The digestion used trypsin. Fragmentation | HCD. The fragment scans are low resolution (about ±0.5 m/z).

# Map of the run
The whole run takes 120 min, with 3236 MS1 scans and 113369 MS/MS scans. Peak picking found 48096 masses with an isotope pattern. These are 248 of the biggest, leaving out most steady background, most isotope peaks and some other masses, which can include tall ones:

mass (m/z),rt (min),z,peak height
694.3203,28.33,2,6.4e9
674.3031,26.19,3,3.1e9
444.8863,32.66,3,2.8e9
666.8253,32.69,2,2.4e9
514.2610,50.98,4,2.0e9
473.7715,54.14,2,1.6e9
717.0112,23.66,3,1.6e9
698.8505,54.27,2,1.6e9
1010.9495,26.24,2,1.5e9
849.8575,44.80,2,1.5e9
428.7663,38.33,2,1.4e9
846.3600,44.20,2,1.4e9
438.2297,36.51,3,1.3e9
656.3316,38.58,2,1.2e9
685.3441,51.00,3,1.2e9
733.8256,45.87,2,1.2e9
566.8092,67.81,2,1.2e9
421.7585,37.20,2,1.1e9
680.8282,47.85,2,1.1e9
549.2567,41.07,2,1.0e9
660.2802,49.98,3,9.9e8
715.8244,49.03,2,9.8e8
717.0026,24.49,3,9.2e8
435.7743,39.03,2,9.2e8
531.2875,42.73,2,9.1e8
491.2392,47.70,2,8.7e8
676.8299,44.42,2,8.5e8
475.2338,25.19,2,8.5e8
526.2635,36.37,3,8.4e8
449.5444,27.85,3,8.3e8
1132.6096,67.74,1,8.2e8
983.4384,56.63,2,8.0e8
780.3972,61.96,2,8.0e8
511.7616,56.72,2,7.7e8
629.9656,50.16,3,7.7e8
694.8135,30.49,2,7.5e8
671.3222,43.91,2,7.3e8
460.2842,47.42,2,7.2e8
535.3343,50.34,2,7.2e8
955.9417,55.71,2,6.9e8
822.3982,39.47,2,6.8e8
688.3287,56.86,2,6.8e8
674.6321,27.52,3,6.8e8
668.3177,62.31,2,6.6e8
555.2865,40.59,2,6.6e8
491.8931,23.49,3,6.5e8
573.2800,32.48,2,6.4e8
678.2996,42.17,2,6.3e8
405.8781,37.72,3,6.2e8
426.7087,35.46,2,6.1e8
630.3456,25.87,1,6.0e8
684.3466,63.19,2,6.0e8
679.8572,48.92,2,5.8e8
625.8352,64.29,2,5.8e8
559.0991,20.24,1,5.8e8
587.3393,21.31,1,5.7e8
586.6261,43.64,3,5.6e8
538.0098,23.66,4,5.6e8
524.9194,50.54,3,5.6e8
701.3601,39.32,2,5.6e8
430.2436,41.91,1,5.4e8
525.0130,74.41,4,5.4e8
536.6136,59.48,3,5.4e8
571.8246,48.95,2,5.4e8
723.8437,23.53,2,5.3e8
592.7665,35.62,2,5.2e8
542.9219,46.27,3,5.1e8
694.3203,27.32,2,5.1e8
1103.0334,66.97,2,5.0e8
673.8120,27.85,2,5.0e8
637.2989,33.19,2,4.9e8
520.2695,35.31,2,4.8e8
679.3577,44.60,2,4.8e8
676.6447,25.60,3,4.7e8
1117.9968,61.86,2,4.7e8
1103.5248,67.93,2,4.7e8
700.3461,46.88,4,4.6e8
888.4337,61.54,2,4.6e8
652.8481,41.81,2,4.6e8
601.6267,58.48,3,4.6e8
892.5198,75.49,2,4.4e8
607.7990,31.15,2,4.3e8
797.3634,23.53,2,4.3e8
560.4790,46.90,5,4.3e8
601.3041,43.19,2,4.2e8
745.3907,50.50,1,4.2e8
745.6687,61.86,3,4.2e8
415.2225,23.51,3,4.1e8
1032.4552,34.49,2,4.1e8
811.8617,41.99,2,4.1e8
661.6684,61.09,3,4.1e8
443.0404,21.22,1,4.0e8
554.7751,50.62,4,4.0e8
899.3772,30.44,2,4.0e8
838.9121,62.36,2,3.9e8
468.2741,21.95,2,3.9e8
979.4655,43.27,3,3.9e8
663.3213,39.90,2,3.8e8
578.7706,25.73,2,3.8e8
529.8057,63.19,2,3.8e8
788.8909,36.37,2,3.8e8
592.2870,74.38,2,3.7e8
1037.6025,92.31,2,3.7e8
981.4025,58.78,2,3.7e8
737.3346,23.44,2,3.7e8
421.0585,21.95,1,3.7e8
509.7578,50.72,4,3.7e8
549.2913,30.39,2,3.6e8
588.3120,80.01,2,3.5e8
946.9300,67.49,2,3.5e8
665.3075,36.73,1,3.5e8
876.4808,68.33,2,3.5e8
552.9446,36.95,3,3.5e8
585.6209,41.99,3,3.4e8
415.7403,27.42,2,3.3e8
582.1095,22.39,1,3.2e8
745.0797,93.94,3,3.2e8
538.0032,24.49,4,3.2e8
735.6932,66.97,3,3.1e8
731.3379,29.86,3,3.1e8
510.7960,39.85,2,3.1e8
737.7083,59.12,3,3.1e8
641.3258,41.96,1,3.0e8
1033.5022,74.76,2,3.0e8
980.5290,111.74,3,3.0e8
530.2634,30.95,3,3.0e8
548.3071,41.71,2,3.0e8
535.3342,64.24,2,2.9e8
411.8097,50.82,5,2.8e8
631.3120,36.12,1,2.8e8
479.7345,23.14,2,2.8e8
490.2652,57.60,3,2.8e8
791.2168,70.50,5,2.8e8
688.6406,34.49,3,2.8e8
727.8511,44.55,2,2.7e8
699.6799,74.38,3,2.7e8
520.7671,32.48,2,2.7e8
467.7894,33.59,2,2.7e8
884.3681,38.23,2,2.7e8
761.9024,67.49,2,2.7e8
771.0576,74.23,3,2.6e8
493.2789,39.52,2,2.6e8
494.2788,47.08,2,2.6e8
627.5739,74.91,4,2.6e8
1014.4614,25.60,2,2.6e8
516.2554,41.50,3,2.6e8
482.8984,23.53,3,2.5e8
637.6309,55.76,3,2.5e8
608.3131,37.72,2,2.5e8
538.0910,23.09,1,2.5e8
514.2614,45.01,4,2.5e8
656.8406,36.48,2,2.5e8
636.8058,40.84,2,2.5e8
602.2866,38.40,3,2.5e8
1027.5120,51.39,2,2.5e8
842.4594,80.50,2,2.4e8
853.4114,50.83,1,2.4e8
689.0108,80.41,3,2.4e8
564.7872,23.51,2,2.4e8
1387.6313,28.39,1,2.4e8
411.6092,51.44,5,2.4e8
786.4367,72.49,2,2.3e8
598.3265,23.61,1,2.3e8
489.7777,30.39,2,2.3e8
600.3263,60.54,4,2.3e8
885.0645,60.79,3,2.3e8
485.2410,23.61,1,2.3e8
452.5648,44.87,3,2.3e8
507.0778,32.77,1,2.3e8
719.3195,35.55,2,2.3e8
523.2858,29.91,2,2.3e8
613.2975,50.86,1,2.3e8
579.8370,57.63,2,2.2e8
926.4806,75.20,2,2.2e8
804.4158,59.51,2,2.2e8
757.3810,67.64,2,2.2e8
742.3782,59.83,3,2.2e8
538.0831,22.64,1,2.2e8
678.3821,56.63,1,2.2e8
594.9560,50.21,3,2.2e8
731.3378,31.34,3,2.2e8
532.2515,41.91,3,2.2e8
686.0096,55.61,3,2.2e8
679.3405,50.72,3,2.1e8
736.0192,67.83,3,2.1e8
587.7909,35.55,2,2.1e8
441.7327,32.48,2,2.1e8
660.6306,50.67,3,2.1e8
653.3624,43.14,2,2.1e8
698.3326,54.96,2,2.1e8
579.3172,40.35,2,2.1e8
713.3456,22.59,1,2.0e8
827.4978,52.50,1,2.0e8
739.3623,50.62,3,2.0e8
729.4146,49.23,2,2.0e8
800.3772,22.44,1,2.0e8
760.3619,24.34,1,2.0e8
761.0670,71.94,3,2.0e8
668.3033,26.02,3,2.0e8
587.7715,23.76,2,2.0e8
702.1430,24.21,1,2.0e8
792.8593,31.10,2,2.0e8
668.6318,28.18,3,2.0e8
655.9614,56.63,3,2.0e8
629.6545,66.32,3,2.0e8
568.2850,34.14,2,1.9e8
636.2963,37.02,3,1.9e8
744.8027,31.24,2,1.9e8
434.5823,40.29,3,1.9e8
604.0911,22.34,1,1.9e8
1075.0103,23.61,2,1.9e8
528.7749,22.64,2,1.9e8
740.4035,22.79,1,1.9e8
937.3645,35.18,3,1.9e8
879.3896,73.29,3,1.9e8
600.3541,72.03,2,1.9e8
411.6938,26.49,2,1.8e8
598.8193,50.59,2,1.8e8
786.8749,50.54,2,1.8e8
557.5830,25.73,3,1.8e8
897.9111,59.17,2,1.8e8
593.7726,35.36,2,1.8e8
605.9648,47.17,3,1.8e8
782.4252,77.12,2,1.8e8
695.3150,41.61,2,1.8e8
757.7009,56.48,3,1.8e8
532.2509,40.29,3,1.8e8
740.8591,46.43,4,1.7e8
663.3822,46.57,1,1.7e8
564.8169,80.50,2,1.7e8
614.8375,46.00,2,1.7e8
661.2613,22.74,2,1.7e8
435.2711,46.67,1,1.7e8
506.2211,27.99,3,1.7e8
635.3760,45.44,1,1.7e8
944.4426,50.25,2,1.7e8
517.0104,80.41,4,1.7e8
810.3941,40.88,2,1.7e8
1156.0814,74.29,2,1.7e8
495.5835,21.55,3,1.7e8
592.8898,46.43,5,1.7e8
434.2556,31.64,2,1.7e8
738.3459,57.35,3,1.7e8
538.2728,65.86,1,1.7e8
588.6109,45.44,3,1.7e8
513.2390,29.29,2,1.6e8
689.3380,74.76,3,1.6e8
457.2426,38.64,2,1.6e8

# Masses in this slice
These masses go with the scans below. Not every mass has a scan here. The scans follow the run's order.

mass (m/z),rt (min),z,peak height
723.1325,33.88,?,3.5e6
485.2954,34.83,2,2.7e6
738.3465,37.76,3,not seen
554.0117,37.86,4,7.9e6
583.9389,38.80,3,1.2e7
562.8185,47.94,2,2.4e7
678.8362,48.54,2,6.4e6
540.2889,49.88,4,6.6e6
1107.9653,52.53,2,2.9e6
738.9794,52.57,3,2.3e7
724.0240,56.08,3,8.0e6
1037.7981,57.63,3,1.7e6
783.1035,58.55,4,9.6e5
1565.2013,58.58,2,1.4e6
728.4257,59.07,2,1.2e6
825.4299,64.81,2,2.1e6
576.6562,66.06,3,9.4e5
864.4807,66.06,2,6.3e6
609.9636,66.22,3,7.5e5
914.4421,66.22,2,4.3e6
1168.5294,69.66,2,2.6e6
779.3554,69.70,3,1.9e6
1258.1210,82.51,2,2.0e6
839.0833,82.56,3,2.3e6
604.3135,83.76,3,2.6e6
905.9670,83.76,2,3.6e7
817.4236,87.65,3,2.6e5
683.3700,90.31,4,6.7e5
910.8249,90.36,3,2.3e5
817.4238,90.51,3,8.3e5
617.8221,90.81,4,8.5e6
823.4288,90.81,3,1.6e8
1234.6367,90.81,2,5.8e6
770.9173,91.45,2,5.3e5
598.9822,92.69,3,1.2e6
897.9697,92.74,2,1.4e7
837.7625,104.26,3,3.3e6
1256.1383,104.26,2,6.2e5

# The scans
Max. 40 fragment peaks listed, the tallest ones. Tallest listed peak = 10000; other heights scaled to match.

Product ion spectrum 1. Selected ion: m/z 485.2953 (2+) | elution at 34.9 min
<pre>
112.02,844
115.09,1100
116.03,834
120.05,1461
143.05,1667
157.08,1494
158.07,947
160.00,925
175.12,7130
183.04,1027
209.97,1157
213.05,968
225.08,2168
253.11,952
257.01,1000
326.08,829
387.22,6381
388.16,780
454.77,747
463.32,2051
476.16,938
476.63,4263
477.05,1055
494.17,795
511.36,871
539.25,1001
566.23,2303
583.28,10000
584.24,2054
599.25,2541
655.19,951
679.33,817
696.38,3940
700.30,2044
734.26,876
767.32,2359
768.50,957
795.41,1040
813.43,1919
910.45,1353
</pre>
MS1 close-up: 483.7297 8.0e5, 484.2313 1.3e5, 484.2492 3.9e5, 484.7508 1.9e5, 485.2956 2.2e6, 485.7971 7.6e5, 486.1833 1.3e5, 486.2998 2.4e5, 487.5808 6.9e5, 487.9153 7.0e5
Peak labels: [(175.12, "y1"), (387.22, "y3"), (599.25, "y5"), (700.30, "y6"), (813.43, "y7"), (583.28, "b5"), (696.38, "b6"), (795.41, "b7"), (157.08, "y1-H2O"), (253.11, "b2-NH3"), (566.23, "b5-NH3"), (679.33, "b6-NH3"), (476.63, "parent-H2O^2+"), (388.16, "y3 isotope"), (584.24, "b5 isotope")]
Plausible peptides:
1. RLTPDLVR: 99%

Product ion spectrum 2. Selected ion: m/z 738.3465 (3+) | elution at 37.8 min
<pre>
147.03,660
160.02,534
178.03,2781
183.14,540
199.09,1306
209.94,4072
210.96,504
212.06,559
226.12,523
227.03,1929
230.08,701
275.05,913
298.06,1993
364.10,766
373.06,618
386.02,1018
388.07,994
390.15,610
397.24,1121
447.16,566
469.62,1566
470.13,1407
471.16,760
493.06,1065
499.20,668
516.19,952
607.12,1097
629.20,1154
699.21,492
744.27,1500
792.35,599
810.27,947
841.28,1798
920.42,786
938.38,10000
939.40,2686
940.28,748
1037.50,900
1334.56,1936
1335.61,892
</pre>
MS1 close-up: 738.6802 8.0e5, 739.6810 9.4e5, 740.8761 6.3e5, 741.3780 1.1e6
Peak labels: [(147.03, "y1"), (447.16, "y3"), (607.12, "y4"), (744.27, "y5"), (841.28, "y6"), (938.38, "y7"), (469.62, "y7^2+"), (1037.50, "y8"), (1334.56, "y11"), (920.42, "y7-H2O"), (183.14, "b2-H2O"), (629.20, "b11-H2O^2+ or y15^3+"), (939.40, "y7 isotope"), (1335.61, "y11 isotope")]
Plausible peptides:
1. VTQC(+57.02)NLYPEAVPPHC(+57.02)HYK: 90%

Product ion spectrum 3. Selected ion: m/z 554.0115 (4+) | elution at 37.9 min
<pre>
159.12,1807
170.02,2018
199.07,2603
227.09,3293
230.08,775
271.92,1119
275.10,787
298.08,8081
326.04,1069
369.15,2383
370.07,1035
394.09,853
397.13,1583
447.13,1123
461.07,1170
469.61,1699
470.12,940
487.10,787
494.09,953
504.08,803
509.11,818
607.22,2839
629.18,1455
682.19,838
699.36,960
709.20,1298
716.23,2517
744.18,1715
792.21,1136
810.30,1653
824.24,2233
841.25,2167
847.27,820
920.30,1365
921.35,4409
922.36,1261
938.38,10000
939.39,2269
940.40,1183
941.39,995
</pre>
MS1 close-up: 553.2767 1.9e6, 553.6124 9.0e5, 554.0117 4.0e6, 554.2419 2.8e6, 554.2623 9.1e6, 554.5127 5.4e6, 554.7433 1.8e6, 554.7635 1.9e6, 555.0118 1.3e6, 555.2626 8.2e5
Same neutral mass as scan 2, in a different charge state and at about the same time. The peaks in common include that scan's y3, y4, y5, y6, y7 and y7^2+.
Peak labels: [(447.13, "y3"), (607.22, "y4"), (744.18, "y5"), (841.25, "y6"), (938.38, "y7"), (469.61, "y7^2+"), (716.23, "b6"), (824.24, "y6-NH3"), (920.30, "y7-H2O"), (921.35, "y7-NH3"), (922.36, "y7-NH3 isotope"), (939.39, "y7 isotope")]
Plausible peptides:
1. VTQC(+57.02)NLYPEAVPPHC(+57.02)HYK: 90%

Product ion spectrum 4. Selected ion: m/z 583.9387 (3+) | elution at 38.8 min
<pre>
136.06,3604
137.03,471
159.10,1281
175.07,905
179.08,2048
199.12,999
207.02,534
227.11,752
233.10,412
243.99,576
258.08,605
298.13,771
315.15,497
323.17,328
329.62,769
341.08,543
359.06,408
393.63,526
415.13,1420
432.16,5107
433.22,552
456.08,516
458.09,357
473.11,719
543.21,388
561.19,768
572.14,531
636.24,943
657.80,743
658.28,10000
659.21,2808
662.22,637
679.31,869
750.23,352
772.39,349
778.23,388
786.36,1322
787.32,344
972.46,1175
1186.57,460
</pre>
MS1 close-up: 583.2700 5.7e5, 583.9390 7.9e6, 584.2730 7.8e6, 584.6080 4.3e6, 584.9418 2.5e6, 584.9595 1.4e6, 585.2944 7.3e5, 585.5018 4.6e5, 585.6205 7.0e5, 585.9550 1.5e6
Peak labels: [(175.07, "y1"), (432.16, "y3"), (561.19, "y4"), (658.28, "y5"), (329.62, "y5^2+"), (786.36, "y6"), (393.63, "y6^2+"), (972.46, "y7"), (1186.57, "y9"), (657.80, "y10^2+"), (772.39, "y12^2+"), (207.02, "b1"), (679.31, "b5"), (778.23, "b6"), (415.13, "y3-NH3"), (543.21, "y4-H2O"), (662.22, "b5-NH3"), (179.08, "a1"), (136.06, "Y immonium"), (159.10, "W immonium"), (433.22, "y3 isotope"), (659.21, "y5 isotope"), (787.32, "y6 isotope")]
Plausible peptides:
1. (+43.01)-YNDKDVWKPEPC(+57.02)R: 90%

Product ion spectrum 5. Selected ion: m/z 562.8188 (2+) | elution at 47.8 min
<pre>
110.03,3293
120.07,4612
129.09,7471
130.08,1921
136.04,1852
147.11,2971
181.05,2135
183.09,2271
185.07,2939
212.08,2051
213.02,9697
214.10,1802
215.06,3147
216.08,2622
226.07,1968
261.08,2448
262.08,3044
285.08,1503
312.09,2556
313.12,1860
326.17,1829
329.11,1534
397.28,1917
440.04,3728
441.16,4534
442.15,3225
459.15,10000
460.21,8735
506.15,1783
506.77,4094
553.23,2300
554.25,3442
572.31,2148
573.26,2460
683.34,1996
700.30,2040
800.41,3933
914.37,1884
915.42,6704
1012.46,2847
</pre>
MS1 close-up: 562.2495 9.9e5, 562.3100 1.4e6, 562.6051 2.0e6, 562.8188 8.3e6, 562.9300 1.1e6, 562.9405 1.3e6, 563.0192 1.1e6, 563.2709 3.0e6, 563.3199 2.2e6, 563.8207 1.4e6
Peak labels: [(147.11, "y1"), (261.08, "y2"), (459.15, "y4"), (572.31, "y5"), (700.30, "y6"), (914.37, "y8"), (506.77, "y9^2+"), (326.17, "b3"), (553.23, "b5"), (129.09, "y1-H2O"), (441.16, "y4-H2O"), (683.34, "y6-NH3"), (183.09, "a2"), (397.28, "a4")]
Plausible peptides:
1. LPDVQLPTNK: 99%

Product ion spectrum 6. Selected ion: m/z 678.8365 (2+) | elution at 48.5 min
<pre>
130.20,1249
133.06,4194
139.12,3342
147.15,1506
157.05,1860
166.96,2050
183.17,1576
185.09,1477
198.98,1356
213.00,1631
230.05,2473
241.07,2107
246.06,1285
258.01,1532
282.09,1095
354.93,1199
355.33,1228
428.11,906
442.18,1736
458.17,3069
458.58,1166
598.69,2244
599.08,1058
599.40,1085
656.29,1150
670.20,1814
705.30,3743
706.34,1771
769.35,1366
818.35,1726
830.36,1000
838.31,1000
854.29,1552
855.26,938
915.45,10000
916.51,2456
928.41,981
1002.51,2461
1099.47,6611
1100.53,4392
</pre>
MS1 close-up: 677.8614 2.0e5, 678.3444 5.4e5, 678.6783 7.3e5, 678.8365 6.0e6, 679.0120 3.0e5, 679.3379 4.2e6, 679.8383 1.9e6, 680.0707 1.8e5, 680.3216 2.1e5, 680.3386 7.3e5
Peak labels: [(147.15, "y1"), (246.06, "y2"), (705.30, "y6"), (818.35, "y7"), (915.45, "y8"), (458.17, "y8^2+"), (1002.51, "y9"), (1099.47, "y10"), (598.69, "y11^2+"), (258.01, "b2"), (442.18, "b4"), (133.06, "a1"), (230.05, "a2"), (706.34, "y6 isotope"), (916.51, "y8 isotope"), (1100.53, "y10 isotope")]
Plausible peptides:
1. C(+57.02)PPSPLGC(+57.02)ELVK: 99%

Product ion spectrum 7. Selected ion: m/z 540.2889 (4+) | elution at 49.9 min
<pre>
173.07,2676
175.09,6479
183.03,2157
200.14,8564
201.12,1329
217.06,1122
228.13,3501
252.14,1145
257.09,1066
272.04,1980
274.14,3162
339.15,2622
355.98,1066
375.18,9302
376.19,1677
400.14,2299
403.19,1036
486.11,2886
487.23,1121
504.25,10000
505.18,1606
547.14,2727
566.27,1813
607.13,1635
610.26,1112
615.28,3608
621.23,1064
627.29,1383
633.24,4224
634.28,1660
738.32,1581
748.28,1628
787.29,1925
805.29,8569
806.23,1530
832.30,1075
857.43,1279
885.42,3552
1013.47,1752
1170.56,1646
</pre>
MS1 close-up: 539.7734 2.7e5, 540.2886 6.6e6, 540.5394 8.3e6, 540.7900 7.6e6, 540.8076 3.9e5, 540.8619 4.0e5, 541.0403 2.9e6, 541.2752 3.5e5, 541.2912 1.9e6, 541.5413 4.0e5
Peak labels: none
Plausible peptides: unknown

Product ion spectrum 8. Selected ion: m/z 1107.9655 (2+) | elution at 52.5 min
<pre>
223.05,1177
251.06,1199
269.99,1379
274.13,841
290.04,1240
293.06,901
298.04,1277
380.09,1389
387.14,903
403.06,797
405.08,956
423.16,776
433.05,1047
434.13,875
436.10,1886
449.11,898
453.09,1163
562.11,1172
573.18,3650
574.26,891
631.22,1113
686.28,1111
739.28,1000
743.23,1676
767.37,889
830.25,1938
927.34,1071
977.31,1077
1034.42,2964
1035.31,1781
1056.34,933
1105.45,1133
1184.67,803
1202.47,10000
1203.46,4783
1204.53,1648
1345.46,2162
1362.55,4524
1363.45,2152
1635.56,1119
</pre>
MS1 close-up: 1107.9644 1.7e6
Peak labels: [(436.10, "y3"), (573.18, "y4"), (686.28, "y5"), (743.23, "y6"), (830.25, "y7"), (977.31, "y8"), (1034.42, "y9"), (1105.45, "y10"), (1202.47, "y11"), (1362.55, "y12"), (1635.56, "y14"), (1345.46, "y12-NH3"), (269.99, "b3-H2O"), (433.05, "b4-H2O"), (562.11, "b5-H2O"), (423.16, "a4"), (574.26, "y4 isotope"), (1035.31, "y9 isotope"), (1203.46, "y11 isotope"), (1363.45, "y12 isotope")]
Plausible peptides:
1. EASYEC(+57.02)LC(+57.02)PAGFSGLHC(+57.02)EK: 99%

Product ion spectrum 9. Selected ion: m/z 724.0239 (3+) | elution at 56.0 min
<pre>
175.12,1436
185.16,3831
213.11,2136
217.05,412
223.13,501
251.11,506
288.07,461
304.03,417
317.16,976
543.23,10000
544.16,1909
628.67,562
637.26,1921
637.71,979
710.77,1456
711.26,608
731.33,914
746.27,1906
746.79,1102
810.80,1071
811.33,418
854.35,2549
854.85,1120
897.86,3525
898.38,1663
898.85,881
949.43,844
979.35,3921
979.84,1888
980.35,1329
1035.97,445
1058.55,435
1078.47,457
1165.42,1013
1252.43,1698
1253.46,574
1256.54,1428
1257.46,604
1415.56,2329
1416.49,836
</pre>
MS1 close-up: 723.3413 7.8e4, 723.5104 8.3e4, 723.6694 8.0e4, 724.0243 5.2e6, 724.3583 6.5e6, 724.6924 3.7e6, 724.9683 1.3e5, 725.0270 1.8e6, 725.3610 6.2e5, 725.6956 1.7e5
Peak labels: [(175.12, "y1"), (317.16, "y3"), (543.23, "y5"), (637.26, "y11^2+"), (710.77, "y12^2+"), (746.27, "y13^2+"), (810.80, "y14^2+"), (854.85, "y15^2+"), (897.86, "y16^2+"), (979.35, "y17^2+"), (1035.97, "y18^2+"), (213.11, "b2"), (1058.55, "y9-NH3"), (1256.54, "y11-NH3"), (185.16, "a2"), (544.16, "y5 isotope"), (1257.46, "y11-NH3 isotope")]
Plausible peptides:
1. VLYSSEAFPTNFRDPEAAR: 99%

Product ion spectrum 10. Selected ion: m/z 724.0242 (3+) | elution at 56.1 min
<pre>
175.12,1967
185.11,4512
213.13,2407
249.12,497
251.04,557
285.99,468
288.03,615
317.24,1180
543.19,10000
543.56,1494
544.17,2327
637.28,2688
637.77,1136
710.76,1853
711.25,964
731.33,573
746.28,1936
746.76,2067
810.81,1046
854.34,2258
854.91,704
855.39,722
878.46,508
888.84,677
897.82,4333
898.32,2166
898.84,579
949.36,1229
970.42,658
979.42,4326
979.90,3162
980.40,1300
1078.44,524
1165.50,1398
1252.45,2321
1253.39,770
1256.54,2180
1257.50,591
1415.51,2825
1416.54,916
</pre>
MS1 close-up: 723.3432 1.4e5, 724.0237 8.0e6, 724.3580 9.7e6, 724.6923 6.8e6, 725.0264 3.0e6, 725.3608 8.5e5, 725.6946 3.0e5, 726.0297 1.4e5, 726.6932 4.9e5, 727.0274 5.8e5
The same precursor as scan 9 and at about the same time. Recurring here: scan 9's y3, y5, y11^2+, y12^2+, y13^2+, y14^2+, y16^2+ and y17^2+.
Peak labels: [(175.12, "y1"), (317.24, "y3"), (543.19, "y5"), (637.28, "y11^2+"), (710.76, "y12^2+"), (746.76, "y13^2+"), (810.81, "y14^2+"), (897.82, "y16^2+"), (979.42, "y17^2+"), (213.13, "b2"), (1256.54, "y11-NH3"), (888.84, "y16-H2O^2+"), (970.42, "y17-H2O^2+"), (185.11, "a2"), (1257.50, "y11-NH3 isotope")]
Plausible peptides:
1. VLYSSEAFPTNFRDPEAAR: 99%

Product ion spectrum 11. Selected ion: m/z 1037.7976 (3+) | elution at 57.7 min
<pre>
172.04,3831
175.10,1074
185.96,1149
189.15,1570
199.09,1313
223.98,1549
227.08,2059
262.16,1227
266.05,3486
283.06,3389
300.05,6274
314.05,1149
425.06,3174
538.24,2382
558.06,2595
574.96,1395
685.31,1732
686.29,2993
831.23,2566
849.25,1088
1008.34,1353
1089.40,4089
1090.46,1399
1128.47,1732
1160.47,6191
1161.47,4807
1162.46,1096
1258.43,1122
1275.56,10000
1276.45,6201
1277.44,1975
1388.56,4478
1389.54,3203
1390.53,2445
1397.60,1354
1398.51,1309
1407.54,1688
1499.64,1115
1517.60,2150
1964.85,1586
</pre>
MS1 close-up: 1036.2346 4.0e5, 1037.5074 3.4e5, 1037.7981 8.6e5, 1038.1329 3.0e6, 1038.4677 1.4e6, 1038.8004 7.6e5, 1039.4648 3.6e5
Peak labels: [(175.10, "y1"), (262.16, "y2"), (425.06, "y3"), (538.24, "y4"), (685.31, "y5"), (1089.40, "y9"), (1160.47, "y10"), (1275.56, "y11"), (1388.56, "y12"), (1128.47, "y20^2+"), (172.04, "b2"), (300.05, "b3"), (199.09, "b4^2+"), (574.96, "b10^2+"), (1407.54, "b13"), (1258.43, "y11-NH3"), (1397.60, "y25-H2O^2+"), (283.06, "b3-NH3"), (1499.64, "y13-NH3 or y27^2+"), (1090.46, "y9 isotope"), (1161.47, "y10 isotope"), (1276.45, "y11 isotope"), (1389.54, "y12 isotope")]
Plausible peptides:
1. NGQPESEDKYGTTTSQLDAD(-18.01)GSYFLYSR: 70%
2. NGQPESEDKYGTTTSQLDADGS(-18.01)YFLYSR: 15%

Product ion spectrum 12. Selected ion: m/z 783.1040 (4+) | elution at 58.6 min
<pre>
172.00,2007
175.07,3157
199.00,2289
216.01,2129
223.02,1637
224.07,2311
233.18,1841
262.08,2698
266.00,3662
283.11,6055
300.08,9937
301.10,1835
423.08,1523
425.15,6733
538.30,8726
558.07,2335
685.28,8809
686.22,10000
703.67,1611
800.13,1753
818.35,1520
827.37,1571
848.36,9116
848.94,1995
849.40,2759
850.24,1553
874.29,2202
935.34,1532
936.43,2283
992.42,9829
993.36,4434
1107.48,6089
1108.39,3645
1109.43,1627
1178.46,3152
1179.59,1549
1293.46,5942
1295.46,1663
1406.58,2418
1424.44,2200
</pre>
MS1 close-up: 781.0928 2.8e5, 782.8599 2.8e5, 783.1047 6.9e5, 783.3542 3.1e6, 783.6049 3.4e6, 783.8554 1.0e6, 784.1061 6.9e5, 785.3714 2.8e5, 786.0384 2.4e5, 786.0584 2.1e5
Peak labels: [(175.07, "y1"), (262.08, "y2"), (425.15, "y3"), (538.30, "y4"), (685.28, "y5"), (848.36, "y6"), (935.34, "y7"), (992.42, "y8"), (1107.48, "y9"), (1178.46, "y10"), (1293.46, "y11"), (1406.58, "y12"), (703.67, "y12^2+"), (172.00, "b2"), (300.08, "b3"), (199.00, "b4^2+"), (993.36, "y8 isotope"), (1108.39, "y9 isotope"), (1179.59, "y10 isotope")]
Plausible peptides:
1. NGQPESEDKYGTTTSQLDADGSYFLYSR: 99%

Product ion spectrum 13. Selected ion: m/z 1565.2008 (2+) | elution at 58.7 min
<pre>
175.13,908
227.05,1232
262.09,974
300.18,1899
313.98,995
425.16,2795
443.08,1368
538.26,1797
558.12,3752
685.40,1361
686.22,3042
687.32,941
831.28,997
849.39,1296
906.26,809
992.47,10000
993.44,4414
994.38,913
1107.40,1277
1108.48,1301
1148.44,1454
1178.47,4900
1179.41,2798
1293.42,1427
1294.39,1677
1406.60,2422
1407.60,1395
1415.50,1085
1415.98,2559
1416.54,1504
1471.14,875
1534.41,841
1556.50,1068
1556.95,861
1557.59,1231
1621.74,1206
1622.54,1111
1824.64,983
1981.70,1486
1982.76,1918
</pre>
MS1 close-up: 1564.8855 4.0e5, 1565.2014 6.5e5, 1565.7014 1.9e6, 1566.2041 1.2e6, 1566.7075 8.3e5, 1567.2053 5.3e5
Same neutral mass as scan 12, in a different charge state and at about the same time. Recurring here: scan 12's y3, y4, y5, y8, y9, y10, y11 and y12.
Peak labels: [(175.13, "y1"), (262.09, "y2"), (425.16, "y3"), (538.26, "y4"), (685.40, "y5"), (992.47, "y8"), (1107.40, "y9"), (1178.47, "y10"), (1293.42, "y11"), (1406.60, "y12"), (1621.74, "y14"), (1415.98, "y25^2+"), (300.18, "b3"), (1148.44, "b10"), (1407.60, "b13"), (831.28, "y6-NH3"), (993.44, "y8 isotope"), (1179.41, "y10 isotope")]
Plausible peptides:
1. NGQPESEDKYGTTTSQLDADGSYFLYSR: 99%

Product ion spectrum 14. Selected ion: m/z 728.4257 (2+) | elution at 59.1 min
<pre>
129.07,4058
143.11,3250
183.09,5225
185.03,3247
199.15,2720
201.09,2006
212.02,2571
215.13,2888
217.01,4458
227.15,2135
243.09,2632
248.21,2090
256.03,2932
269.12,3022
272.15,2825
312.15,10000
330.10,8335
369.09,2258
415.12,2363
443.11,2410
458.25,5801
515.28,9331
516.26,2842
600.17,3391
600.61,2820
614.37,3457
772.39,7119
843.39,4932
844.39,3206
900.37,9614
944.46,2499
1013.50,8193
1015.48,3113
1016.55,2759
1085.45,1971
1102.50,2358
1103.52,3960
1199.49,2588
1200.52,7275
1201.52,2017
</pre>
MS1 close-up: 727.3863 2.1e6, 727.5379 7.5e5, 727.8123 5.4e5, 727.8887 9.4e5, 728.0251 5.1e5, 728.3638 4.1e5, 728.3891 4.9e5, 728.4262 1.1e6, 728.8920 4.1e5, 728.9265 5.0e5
Peak labels: [(248.21, "y2"), (458.25, "y4"), (515.28, "y5"), (614.37, "y6"), (772.39, "y8"), (843.39, "y9"), (900.37, "y10"), (1013.50, "y11"), (201.09, "b2"), (330.10, "b3"), (443.11, "b4"), (129.07, "y1-H2O"), (183.09, "b2-H2O"), (312.15, "b3-H2O"), (415.12, "a4"), (516.26, "y5 isotope"), (844.39, "y9 isotope")]
Plausible peptides:
1. ISEILGAGTVGPLTK: 99%

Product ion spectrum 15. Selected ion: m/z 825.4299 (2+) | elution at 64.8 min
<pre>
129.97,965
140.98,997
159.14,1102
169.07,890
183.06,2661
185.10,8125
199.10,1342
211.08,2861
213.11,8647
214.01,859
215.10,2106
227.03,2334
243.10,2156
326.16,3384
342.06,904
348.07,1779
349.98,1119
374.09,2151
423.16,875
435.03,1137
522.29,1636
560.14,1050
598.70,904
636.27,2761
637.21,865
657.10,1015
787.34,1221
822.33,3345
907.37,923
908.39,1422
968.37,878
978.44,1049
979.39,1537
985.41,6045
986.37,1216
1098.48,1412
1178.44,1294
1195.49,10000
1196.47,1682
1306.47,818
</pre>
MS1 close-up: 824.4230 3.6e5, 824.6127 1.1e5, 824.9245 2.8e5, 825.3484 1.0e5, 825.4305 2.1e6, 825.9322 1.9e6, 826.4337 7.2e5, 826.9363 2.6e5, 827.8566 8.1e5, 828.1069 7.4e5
Peak labels: [(348.07, "y3"), (435.03, "y4"), (522.29, "y5"), (636.27, "y6"), (822.33, "y7"), (985.41, "y8"), (1098.48, "y9"), (1195.49, "y10"), (213.11, "b2"), (326.16, "b3"), (129.97, "y1-NH3"), (968.37, "y8-NH3"), (1178.44, "y10-NH3"), (1306.47, "y11-H2O"), (185.10, "a2"), (159.14, "W immonium"), (637.21, "y6 isotope"), (986.37, "y8 isotope"), (1196.47, "y10 isotope")]
Plausible peptides:
1. IVLEPIYWNSSNSK: 99%

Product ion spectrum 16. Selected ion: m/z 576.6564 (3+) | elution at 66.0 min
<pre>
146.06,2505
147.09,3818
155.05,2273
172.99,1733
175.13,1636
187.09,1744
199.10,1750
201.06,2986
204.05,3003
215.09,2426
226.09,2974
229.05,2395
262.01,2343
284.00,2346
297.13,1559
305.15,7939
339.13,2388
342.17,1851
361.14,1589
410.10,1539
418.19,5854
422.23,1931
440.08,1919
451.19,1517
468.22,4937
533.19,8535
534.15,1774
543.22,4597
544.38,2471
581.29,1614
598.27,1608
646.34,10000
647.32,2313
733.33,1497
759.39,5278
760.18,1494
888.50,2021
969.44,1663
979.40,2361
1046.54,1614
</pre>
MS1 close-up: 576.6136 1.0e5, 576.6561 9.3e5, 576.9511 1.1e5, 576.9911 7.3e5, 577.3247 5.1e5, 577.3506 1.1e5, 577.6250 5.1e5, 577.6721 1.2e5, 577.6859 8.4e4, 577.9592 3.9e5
Peak labels: [(147.09, "y1"), (204.05, "y2"), (305.15, "y3"), (418.19, "y4"), (533.19, "y5"), (646.34, "y6"), (759.39, "y7"), (888.50, "y8"), (1046.54, "y10"), (468.22, "b4"), (581.29, "b5"), (342.17, "b6^2+"), (969.44, "b9"), (598.27, "b11^2+"), (187.09, "y2-NH3"), (226.09, "b2-NH3"), (451.19, "b4-NH3"), (215.09, "a2"), (534.15, "y5 isotope"), (647.32, "y6 isotope")]
Plausible peptides:
1. (+43.01)-KAPQLTSAELIDLTGK: 90%

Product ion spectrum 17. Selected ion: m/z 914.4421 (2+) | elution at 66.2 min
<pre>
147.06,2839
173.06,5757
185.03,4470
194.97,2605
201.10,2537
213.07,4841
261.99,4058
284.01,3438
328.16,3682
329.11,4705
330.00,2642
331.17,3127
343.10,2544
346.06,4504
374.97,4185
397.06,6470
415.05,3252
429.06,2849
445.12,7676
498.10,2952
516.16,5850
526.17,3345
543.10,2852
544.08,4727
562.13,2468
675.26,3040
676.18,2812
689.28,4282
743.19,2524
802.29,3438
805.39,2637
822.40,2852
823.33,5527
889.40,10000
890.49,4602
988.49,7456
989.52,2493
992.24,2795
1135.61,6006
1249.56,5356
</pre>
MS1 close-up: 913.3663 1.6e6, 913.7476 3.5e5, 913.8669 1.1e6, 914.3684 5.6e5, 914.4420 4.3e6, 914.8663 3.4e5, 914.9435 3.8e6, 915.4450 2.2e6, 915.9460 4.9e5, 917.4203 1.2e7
Peak labels: [(147.06, "y1"), (346.06, "y3"), (445.12, "y4"), (689.28, "y6"), (802.29, "y7"), (889.40, "y8"), (988.49, "y9"), (1135.61, "y10"), (1249.56, "y11"), (201.10, "y2-NH3"), (328.16, "y3-H2O"), (213.07, "b2-NH3"), (415.05, "b4-NH3"), (562.13, "b5-NH3"), (675.26, "b6-H2O"), (822.40, "b7-H2O"), (823.33, "b7-NH3"), (890.49, "y8 isotope"), (989.52, "y9 isotope")]
Plausible peptides:
1. QTDSFNFVSLEDVQAK: 99%

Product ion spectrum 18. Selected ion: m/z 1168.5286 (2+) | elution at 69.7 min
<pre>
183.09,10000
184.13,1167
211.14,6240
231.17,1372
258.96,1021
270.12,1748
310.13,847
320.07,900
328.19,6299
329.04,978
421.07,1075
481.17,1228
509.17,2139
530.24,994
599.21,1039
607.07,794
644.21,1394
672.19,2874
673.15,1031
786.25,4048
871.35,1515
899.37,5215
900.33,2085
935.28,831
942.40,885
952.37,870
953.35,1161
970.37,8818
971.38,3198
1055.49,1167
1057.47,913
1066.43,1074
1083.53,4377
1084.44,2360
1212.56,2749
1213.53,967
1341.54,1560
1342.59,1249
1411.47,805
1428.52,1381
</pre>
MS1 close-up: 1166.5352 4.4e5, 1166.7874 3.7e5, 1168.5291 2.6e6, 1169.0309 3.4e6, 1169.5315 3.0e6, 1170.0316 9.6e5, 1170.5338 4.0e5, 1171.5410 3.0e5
Peak labels: [(231.17, "y2"), (328.19, "y3"), (509.17, "b6"), (672.19, "b7"), (786.25, "b8"), (899.37, "b9"), (970.37, "b10"), (1083.53, "b11"), (1212.56, "b12"), (607.07, "b12^2+"), (1341.54, "b13"), (1428.52, "b14"), (310.13, "y3-H2O"), (952.37, "b10-H2O"), (953.35, "b10-NH3"), (1066.43, "b11-NH3"), (481.17, "a6"), (644.21, "a7"), (871.35, "a9"), (942.40, "a10"), (1055.49, "a11"), (673.15, "b7 isotope"), (900.33, "b9 isotope"), (971.38, "b10 isotope"), (1084.44, "b11 isotope"), (1213.53, "b12 isotope"), (1342.59, "b13 isotope")]
Plausible peptides:
1. GGEGAHYNLAIEESC(+57.02)TFGDPIV: 99%

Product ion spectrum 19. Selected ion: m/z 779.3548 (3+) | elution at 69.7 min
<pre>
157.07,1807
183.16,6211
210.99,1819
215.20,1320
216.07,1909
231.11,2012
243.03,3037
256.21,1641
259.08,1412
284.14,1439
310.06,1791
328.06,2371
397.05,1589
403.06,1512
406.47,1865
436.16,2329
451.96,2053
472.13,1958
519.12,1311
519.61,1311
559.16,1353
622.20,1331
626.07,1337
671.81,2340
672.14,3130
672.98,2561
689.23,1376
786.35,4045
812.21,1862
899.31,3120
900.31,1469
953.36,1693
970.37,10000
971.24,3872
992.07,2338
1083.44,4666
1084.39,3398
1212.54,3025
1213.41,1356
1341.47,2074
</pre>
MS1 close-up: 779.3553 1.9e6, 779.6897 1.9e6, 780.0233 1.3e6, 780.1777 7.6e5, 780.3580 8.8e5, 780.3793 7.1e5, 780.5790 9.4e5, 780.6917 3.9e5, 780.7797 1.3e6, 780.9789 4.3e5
Same neutral mass as scan 18, in a different charge state and at about the same time. Recurring here: that scan's b8, b9, b10, b11, b12, b13, y2 and y3.
Peak labels: [(231.11, "y2"), (328.06, "y3"), (672.14, "b7"), (786.35, "b8"), (899.31, "b9"), (970.37, "b10"), (1083.44, "b11"), (1212.54, "b12"), (1341.47, "b13"), (310.06, "y3-H2O"), (953.36, "b10-NH3"), (216.07, "a3"), (900.31, "b9 isotope"), (971.24, "b10 isotope"), (1084.39, "b11 isotope"), (1213.41, "b12 isotope")]
Plausible peptides:
1. GGEGAHYNLAIEESC(+57.02)TFGDPIV: 90%

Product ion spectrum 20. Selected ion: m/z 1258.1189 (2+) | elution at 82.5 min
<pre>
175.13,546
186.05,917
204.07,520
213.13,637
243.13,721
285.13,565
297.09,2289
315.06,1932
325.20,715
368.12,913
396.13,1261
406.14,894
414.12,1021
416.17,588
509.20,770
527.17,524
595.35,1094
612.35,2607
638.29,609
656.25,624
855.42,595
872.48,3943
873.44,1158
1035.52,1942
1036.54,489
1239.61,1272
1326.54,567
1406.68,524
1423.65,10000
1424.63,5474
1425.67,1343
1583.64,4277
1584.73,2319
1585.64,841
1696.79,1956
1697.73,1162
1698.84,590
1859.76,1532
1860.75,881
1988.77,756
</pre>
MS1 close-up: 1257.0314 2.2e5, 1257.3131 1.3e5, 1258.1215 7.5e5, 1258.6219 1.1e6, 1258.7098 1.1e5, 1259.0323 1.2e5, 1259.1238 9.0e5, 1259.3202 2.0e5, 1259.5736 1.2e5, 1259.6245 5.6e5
Peak labels: [(175.13, "y1"), (416.17, "y3"), (612.35, "y5"), (872.48, "y7"), (1035.52, "y8"), (1239.61, "y10"), (1326.54, "y11"), (1423.65, "y12"), (1583.64, "y13"), (1696.79, "y14"), (1859.76, "y15"), (1988.77, "y16"), (315.06, "b3"), (414.12, "b4"), (527.17, "b5"), (656.25, "b6"), (595.35, "y5-NH3"), (855.42, "y7-NH3"), (1406.68, "y12-NH3"), (297.09, "b3-H2O"), (396.13, "b4-H2O"), (509.20, "b5-H2O"), (638.29, "b6-H2O"), (873.44, "y7 isotope"), (1036.54, "y8 isotope"), (1424.63, "y12 isotope"), (1584.73, "y13 isotope"), (1697.73, "y14 isotope"), (1860.75, "y15 isotope")]
Plausible peptides:
1. EGQVLEYLC(+57.02)PSGFYPYPVQIR: 99%

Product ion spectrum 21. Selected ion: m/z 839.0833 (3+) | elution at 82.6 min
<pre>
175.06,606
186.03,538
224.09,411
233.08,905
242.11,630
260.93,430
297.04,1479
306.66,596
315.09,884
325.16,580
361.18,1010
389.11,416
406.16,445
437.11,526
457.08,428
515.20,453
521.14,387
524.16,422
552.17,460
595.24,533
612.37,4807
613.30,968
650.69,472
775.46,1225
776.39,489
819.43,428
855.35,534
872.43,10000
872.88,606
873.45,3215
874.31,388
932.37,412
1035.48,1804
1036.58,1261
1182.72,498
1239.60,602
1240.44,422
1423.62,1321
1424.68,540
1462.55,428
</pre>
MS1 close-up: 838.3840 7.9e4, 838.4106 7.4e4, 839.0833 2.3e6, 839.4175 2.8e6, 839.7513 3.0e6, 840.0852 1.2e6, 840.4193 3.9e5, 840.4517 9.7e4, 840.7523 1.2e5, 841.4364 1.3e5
Same neutral mass as scan 20, at another charge and at about the same time. Recurring here: that scan's b3, y1, y5, y7, y8, y10 and y12.
Peak labels: [(175.06, "y1"), (515.20, "y4"), (612.37, "y5"), (306.66, "y5^2+"), (775.46, "y6"), (872.43, "y7"), (1035.48, "y8"), (1182.72, "y9"), (1239.60, "y10"), (1423.62, "y12"), (315.09, "b3"), (819.43, "b7"), (932.37, "b8"), (855.35, "y7-NH3"), (297.04, "b3-H2O"), (1462.55, "b13-H2O"), (613.30, "y5 isotope"), (776.39, "y6 isotope"), (1036.58, "y8 isotope"), (1240.44, "y10 isotope"), (1424.68, "y12 isotope")]
Plausible peptides:
1. EGQVLEYLC(+57.02)PSGFYPYPVQIR: 99%

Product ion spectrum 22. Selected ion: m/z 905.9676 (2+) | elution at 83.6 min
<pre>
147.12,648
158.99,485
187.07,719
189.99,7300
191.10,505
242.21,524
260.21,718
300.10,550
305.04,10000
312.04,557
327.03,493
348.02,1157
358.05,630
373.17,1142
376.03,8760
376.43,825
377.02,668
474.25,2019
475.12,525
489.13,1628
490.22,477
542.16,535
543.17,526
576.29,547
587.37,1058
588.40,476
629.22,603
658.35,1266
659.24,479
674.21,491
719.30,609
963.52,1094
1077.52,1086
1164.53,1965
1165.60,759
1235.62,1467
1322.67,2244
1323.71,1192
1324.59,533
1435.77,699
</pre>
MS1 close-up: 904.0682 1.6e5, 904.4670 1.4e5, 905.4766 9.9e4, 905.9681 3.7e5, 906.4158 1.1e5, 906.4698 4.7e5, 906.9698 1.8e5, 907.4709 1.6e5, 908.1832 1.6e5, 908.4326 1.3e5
Peak labels: [(147.12, "y1"), (260.21, "y2"), (373.17, "y3"), (474.25, "y4"), (587.37, "y5"), (658.35, "y6"), (963.52, "y9"), (1077.52, "y10"), (1164.53, "y11"), (1235.62, "y12"), (1322.67, "y13"), (1435.77, "y14"), (189.99, "b1"), (305.04, "b2"), (376.03, "b3"), (489.13, "b4"), (576.29, "b5"), (242.21, "y2-H2O"), (358.05, "b3-H2O"), (629.22, "b6-H2O"), (348.02, "a3"), (475.12, "y4 isotope"), (490.22, "b4 isotope"), (588.40, "y5 isotope"), (659.24, "y6 isotope"), (1165.60, "y11 isotope"), (1323.71, "y13 isotope")]
Plausible peptides:
1. (+42.01)-M(+15.99)DALSASNGTFALTLLK: 85%
2. MDELSASNGTFALTLLK: 10%

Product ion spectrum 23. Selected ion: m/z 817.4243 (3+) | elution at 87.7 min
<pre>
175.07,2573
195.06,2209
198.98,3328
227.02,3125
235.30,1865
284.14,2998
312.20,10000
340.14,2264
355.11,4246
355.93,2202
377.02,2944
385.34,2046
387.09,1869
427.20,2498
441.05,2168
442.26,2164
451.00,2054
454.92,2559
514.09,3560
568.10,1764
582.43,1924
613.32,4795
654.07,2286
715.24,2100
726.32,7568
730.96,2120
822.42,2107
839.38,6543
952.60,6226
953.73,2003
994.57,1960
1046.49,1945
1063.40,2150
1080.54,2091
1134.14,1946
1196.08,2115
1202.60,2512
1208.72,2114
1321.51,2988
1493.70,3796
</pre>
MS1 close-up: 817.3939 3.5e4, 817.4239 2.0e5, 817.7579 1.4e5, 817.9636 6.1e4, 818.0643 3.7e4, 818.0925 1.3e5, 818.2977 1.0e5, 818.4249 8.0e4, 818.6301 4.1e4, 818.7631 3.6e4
Peak labels: [(175.07, "y1"), (312.20, "y2"), (427.20, "y3"), (514.09, "y4"), (613.32, "y5"), (726.32, "y6"), (839.38, "y7"), (952.60, "y8"), (1080.54, "y9"), (1208.72, "y10"), (1321.51, "y11"), (1493.70, "y13"), (227.02, "b2"), (582.43, "b5"), (822.42, "y7-NH3"), (198.98, "a2"), (953.73, "y8 isotope")]
Plausible peptides:
1. ILD(-18.01)EEVFEGDIQQLLLVSDHR: 50%
2. ILDEE(-18.01)VFEGDIQQLLLVSDHR: 15%
3. ILDE(-18.01)EVFEGDIQQLLLVSDHR: 15%
4. ILDEEVFE(-18.01)GDIQQLLLVSDHR: 5%

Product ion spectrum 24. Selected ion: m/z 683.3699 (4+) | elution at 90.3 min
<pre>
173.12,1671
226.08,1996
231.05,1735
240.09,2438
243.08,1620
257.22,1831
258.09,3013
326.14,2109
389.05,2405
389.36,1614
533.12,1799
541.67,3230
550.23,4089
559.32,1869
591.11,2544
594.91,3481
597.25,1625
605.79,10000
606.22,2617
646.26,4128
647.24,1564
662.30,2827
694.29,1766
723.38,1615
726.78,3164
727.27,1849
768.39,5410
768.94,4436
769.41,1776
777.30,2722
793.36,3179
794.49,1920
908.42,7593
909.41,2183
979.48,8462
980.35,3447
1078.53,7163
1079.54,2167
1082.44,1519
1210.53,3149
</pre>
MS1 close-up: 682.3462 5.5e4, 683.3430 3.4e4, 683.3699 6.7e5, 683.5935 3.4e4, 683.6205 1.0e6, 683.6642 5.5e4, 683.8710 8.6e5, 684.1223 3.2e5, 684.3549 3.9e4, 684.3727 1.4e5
Peak labels: [(389.05, "y3"), (559.32, "y5"), (646.26, "y6"), (793.36, "y7"), (908.42, "y8"), (979.48, "y9"), (1078.53, "y10"), (257.22, "b2"), (723.38, "b6"), (1082.44, "b9"), (541.67, "b9^2+"), (1210.53, "b10"), (605.79, "b10^2+"), (662.30, "b11^2+"), (726.78, "b12^2+"), (777.30, "b13^2+"), (258.09, "y2-H2O"), (240.09, "b2-NH3"), (768.39, "b13-H2O^2+"), (647.24, "y6 isotope"), (794.49, "y7 isotope"), (909.41, "y8 isotope"), (980.35, "y9 isotope"), (1079.54, "y10 isotope")]
Plausible peptides:
1. KQKPQITEEQLETVVADFSGLLEK: 99%

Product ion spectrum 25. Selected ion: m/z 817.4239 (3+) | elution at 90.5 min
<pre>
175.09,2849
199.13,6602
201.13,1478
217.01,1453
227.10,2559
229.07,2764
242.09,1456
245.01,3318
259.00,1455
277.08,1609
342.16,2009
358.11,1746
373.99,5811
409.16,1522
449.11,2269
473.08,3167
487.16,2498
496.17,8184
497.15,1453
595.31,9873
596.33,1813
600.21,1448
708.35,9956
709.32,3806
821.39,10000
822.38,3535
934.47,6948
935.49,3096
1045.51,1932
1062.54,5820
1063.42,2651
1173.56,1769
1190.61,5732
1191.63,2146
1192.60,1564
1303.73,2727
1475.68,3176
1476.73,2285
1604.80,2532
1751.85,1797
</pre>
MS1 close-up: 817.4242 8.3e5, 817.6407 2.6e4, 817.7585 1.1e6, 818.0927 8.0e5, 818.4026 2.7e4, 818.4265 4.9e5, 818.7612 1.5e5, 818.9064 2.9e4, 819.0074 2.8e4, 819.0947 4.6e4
Peak labels: [(175.09, "y1"), (409.16, "y3"), (496.17, "y4"), (595.31, "y5"), (708.35, "y6"), (821.39, "y7"), (934.47, "y8"), (1062.54, "y9"), (1190.61, "y10"), (1303.73, "y11"), (1475.68, "y13"), (1604.80, "y14"), (1751.85, "y15"), (227.10, "b2"), (342.16, "b3"), (600.21, "b5"), (1045.51, "y9-NH3"), (1173.56, "y10-NH3"), (199.13, "a2"), (497.15, "y4 isotope"), (596.33, "y5 isotope"), (709.32, "y6 isotope"), (822.38, "y7 isotope"), (935.49, "y8 isotope"), (1063.42, "y9 isotope"), (1191.63, "y10 isotope"), (1476.73, "y13 isotope")]
Plausible peptides:
1. ILDEEVFEGDIQQLLLVSD(-18.01)HR: 80%

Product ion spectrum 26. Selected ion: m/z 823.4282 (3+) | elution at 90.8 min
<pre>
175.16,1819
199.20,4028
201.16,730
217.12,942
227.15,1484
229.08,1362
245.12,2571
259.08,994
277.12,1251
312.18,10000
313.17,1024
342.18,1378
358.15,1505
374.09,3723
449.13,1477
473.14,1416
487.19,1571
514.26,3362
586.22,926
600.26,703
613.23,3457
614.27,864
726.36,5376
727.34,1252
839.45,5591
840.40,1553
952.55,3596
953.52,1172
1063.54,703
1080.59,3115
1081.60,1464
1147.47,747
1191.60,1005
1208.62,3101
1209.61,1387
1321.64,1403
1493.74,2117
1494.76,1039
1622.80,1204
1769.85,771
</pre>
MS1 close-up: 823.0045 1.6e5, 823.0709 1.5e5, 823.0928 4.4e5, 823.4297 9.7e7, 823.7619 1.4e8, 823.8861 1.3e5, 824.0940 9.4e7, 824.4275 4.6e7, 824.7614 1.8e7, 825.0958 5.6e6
Peak labels: [(175.16, "y1"), (312.18, "y2"), (514.26, "y4"), (613.23, "y5"), (726.36, "y6"), (839.45, "y7"), (952.55, "y8"), (1080.59, "y9"), (1208.62, "y10"), (1321.64, "y11"), (1493.74, "y13"), (1622.80, "y14"), (1769.85, "y15"), (227.15, "b2"), (342.18, "b3"), (600.26, "b5"), (1147.47, "b10"), (1063.54, "y9-NH3"), (1191.60, "y10-NH3"), (199.20, "a2"), (614.27, "y5 isotope"), (727.34, "y6 isotope"), (840.40, "y7 isotope"), (953.52, "y8 isotope"), (1081.60, "y9 isotope"), (1209.61, "y10 isotope"), (1494.76, "y13 isotope")]
Plausible peptides:
1. ILDEEVFEGDIQQLLLVSDHR: 99%

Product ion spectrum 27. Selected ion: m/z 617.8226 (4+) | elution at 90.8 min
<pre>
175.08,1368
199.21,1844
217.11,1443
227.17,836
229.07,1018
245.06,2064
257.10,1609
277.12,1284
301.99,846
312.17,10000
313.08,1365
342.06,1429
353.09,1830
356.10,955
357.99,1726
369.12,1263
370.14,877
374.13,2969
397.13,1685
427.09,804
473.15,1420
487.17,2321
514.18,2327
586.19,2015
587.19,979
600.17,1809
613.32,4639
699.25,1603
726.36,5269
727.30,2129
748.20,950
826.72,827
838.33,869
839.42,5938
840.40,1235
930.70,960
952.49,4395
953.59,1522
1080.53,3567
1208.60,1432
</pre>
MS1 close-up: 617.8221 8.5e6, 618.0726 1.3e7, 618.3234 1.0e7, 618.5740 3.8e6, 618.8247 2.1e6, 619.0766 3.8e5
Same neutral mass as scan 26, at another charge and at about the same time. Recurring here: that scan's y2, y4, y5, y6, y7, y8, y9 and y10.
Peak labels: [(175.08, "y1"), (312.17, "y2"), (427.09, "y3"), (514.18, "y4"), (613.32, "y5"), (726.36, "y6"), (839.42, "y7"), (952.49, "y8"), (1080.53, "y9"), (1208.60, "y10"), (748.20, "y19^3+"), (227.17, "b2"), (342.06, "b3"), (600.17, "b5"), (699.25, "b6"), (199.21, "a2"), (727.30, "y6 isotope"), (840.40, "y7 isotope"), (953.59, "y8 isotope")]
Plausible peptides:
1. ILDEEVFEGDIQQLLLVSDHR: 99%

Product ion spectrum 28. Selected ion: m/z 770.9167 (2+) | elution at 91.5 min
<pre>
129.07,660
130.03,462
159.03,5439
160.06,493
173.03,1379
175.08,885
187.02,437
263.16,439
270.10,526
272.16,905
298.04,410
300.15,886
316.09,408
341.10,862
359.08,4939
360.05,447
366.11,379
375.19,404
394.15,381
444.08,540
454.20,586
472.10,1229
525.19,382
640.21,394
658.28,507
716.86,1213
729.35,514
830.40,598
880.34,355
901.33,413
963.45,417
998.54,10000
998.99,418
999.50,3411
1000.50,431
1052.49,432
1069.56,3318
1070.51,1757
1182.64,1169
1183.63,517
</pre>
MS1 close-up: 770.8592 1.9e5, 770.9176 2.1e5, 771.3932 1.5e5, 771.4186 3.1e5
Peak labels: [(175.08, "y1"), (658.28, "y5"), (729.35, "y6"), (830.40, "y7"), (901.33, "y8"), (998.54, "y9"), (1069.56, "y10"), (1182.64, "y11"), (173.03, "b1"), (472.10, "b3"), (640.21, "b5"), (1052.49, "y10-NH3"), (341.10, "b2-H2O"), (454.20, "b3-H2O"), (525.19, "b4-H2O"), (444.08, "a3"), (359.08, "b2 or y3"), (159.03, "W immonium"), (1070.51, "y10 isotope"), (1183.63, "y11 isotope")]
Plausible peptides:
1. (+43.01)-EWIAPATAIWIAR: 40%

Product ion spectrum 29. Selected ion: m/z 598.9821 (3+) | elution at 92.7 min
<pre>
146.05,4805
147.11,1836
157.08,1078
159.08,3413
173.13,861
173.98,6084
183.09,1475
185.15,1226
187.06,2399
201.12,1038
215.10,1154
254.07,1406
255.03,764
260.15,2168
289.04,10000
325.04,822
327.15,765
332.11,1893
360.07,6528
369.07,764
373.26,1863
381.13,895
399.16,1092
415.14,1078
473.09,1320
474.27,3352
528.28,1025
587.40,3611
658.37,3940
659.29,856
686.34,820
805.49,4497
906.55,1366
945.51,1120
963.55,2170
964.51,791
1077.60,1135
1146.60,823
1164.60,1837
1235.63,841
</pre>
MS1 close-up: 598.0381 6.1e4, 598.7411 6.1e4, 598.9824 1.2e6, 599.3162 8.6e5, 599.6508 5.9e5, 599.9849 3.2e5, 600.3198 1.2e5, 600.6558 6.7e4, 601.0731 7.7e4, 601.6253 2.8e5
Compared with scan 22, this peptide measures about 16.00 Da lighter. The peaks in common include scan 22's y3, y4, y5, y6, y9, y10, y11 and y12. Moved by the same mass: scan 22's b1 to 173.98, b2 to 289.04, b3 to 360.07, b4 to 473.09.
Peak labels: [(147.11, "y1"), (260.15, "y2"), (373.26, "y3"), (187.06, "y3^2+"), (474.27, "y4"), (587.40, "y5"), (658.37, "y6"), (805.49, "y7"), (906.55, "y8"), (963.55, "y9"), (1077.60, "y10"), (1164.60, "y11"), (1235.63, "y12"), (173.98, "b1"), (289.04, "b2"), (360.07, "b3"), (473.09, "b4"), (945.51, "y9-H2O"), (1146.60, "y11-H2O"), (146.05, "a1"), (332.11, "a3"), (659.29, "y6 isotope"), (964.51, "y9 isotope")]
Plausible peptides:
1. (+42.01)-MDALSASNGTFALTLLK: 99%

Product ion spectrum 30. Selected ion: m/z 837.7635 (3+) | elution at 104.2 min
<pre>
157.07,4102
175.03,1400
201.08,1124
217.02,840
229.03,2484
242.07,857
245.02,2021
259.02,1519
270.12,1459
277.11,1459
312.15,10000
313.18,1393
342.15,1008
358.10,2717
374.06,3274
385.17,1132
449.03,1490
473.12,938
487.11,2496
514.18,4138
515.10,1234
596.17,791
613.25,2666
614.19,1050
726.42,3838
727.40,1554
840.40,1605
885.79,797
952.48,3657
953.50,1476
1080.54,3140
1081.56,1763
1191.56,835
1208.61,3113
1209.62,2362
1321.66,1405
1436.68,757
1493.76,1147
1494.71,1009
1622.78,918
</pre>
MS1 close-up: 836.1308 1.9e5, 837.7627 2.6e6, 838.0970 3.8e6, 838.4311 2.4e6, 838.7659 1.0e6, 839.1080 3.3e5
Against scan 26, this peptide measures about 43.01 Da heavier. The peaks in common include that scan's y5, y6, y8, y9, y10, y11, y13 and y14. Moved by the same mass: scan 26's b2 to 270.12, b3 to 385.17.
Peak labels: [(175.03, "y1"), (312.15, "y2"), (613.25, "y5"), (726.42, "y6"), (952.48, "y8"), (1080.54, "y9"), (1208.61, "y10"), (1321.66, "y11"), (1436.68, "y12"), (1493.76, "y13"), (1622.78, "y14"), (885.79, "y15^2+"), (157.07, "b1"), (270.12, "b2"), (385.17, "b3"), (1191.56, "y10-NH3"), (242.07, "a2"), (514.18, "y4 or b4"), (614.19, "y5 isotope"), (727.40, "y6 isotope"), (953.50, "y8 isotope"), (1081.56, "y9 isotope"), (1209.62, "y10 isotope"), (1494.71, "y13 isotope")]
Plausible peptides:
1. (+43.01)-ILDEEVFEGDIQQLLLVSDHR: 85%

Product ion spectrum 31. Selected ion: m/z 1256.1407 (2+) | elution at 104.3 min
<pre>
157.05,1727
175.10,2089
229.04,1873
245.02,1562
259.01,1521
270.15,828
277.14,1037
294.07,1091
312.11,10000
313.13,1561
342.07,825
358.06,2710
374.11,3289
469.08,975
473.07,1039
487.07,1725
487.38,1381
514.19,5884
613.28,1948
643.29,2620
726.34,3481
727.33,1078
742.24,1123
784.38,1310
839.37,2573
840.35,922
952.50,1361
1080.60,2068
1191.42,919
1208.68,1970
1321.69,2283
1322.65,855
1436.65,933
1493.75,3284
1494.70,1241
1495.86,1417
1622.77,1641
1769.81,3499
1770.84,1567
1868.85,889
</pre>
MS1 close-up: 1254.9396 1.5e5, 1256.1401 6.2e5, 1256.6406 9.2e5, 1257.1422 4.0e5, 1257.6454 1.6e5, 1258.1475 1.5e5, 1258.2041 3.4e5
The same neutral mass as scan 30, at another charge and at about the same time. The peaks in common include that scan's y6, y8, y9, y10, y11, y12, y13 and y14.
Peak labels: [(175.10, "y1"), (312.11, "y2"), (613.28, "y5"), (726.34, "y6"), (839.37, "y7"), (952.50, "y8"), (1080.60, "y9"), (1208.68, "y10"), (1321.69, "y11"), (1436.65, "y12"), (1493.75, "y13"), (1622.77, "y14"), (1769.81, "y15"), (1868.85, "y16"), (157.05, "b1"), (270.15, "b2"), (643.29, "b5"), (742.24, "b6"), (294.07, "y2-H2O"), (514.19, "y4 or b4"), (727.33, "y6 isotope"), (840.35, "y7 isotope"), (1322.65, "y11 isotope"), (1494.70, "y13 isotope"), (1770.84, "y15 isotope")]
Plausible peptides:
1. (+43.01)-ILDEEVFEGDIQQLLLVSDHR: 80%

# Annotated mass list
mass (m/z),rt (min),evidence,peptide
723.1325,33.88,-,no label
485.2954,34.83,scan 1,RLTPDLVR
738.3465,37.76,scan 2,VTQC(+57.02)NLYPEAVPPHC(+57.02)HYK
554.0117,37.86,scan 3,VTQC(+57.02)NLYPEAVPPHC(+57.02)HYK
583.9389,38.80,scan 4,(+43.01)-YNDKDVWKPEPC(+57.02)R
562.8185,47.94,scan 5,LPDVQLPTNK
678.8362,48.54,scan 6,C(+57.02)PPSPLGC(+57.02)ELVK
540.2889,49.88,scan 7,no label
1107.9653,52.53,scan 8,EASYEC(+57.02)LC(+57.02)PAGFSGLHC(+57.02)EK
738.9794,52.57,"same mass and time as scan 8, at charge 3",EASYEC(+57.02)LC(+57.02)PAGFSGLHC(+57.02)EK
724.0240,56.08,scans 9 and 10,VLYSSEAFPTNFRDPEAAR
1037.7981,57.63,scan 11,NGQPESEDKYGTTTSQLDAD(-18.01)GSYFLYSR (site uncertain)
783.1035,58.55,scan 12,NGQPESEDKYGTTTSQLDADGSYFLYSR
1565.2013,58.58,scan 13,NGQPESEDKYGTTTSQLDADGSYFLYSR
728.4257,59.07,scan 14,ISEILGAGTVGPLTK
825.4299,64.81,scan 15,IVLEPIYWNSSNSK
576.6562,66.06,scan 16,(+43.01)-KAPQLTSAELIDLTGK
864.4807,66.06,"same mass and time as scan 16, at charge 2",(+43.01)-KAPQLTSAELIDLTGK
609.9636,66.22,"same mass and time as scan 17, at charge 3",QTDSFNFVSLEDVQAK
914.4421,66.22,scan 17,QTDSFNFVSLEDVQAK
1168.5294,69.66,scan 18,GGEGAHYNLAIEESC(+57.02)TFGDPIV
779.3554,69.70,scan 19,GGEGAHYNLAIEESC(+57.02)TFGDPIV
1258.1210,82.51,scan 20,EGQVLEYLC(+57.02)PSGFYPYPVQIR
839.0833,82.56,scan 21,EGQVLEYLC(+57.02)PSGFYPYPVQIR
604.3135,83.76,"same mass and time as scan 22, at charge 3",(+42.01)-M(+15.99)DALSASNGTFALTLLK
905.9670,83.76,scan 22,(+42.01)-M(+15.99)DALSASNGTFALTLLK
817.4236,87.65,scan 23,ILD(-18.01)EEVFEGDIQQLLLVSDHR (site uncertain)
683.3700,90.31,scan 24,KQKPQITEEQLETVVADFSGLLEK
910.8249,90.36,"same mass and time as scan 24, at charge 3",KQKPQITEEQLETVVADFSGLLEK
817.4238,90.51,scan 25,ILDEEVFEGDIQQLLLVSD(-18.01)HR (uncertain)
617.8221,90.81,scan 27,ILDEEVFEGDIQQLLLVSDHR
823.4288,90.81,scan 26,ILDEEVFEGDIQQLLLVSDHR
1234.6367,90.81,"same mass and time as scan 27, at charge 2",ILDEEVFEGDIQQLLLVSDHR
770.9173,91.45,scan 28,(+43.01)-EWIAPATAIWIAR (only a guess)
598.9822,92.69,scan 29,(+42.01)-MDALSASNGTFALTLLK
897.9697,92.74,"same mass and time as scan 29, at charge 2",(+42.01)-MDALSASNGTFALTLLK
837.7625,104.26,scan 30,(+43.01)-ILDEEVFEGDIQQLLLVSDHR
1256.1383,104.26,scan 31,(+43.01)-ILDEEVFEGDIQQLLLVSDHR (uncertain)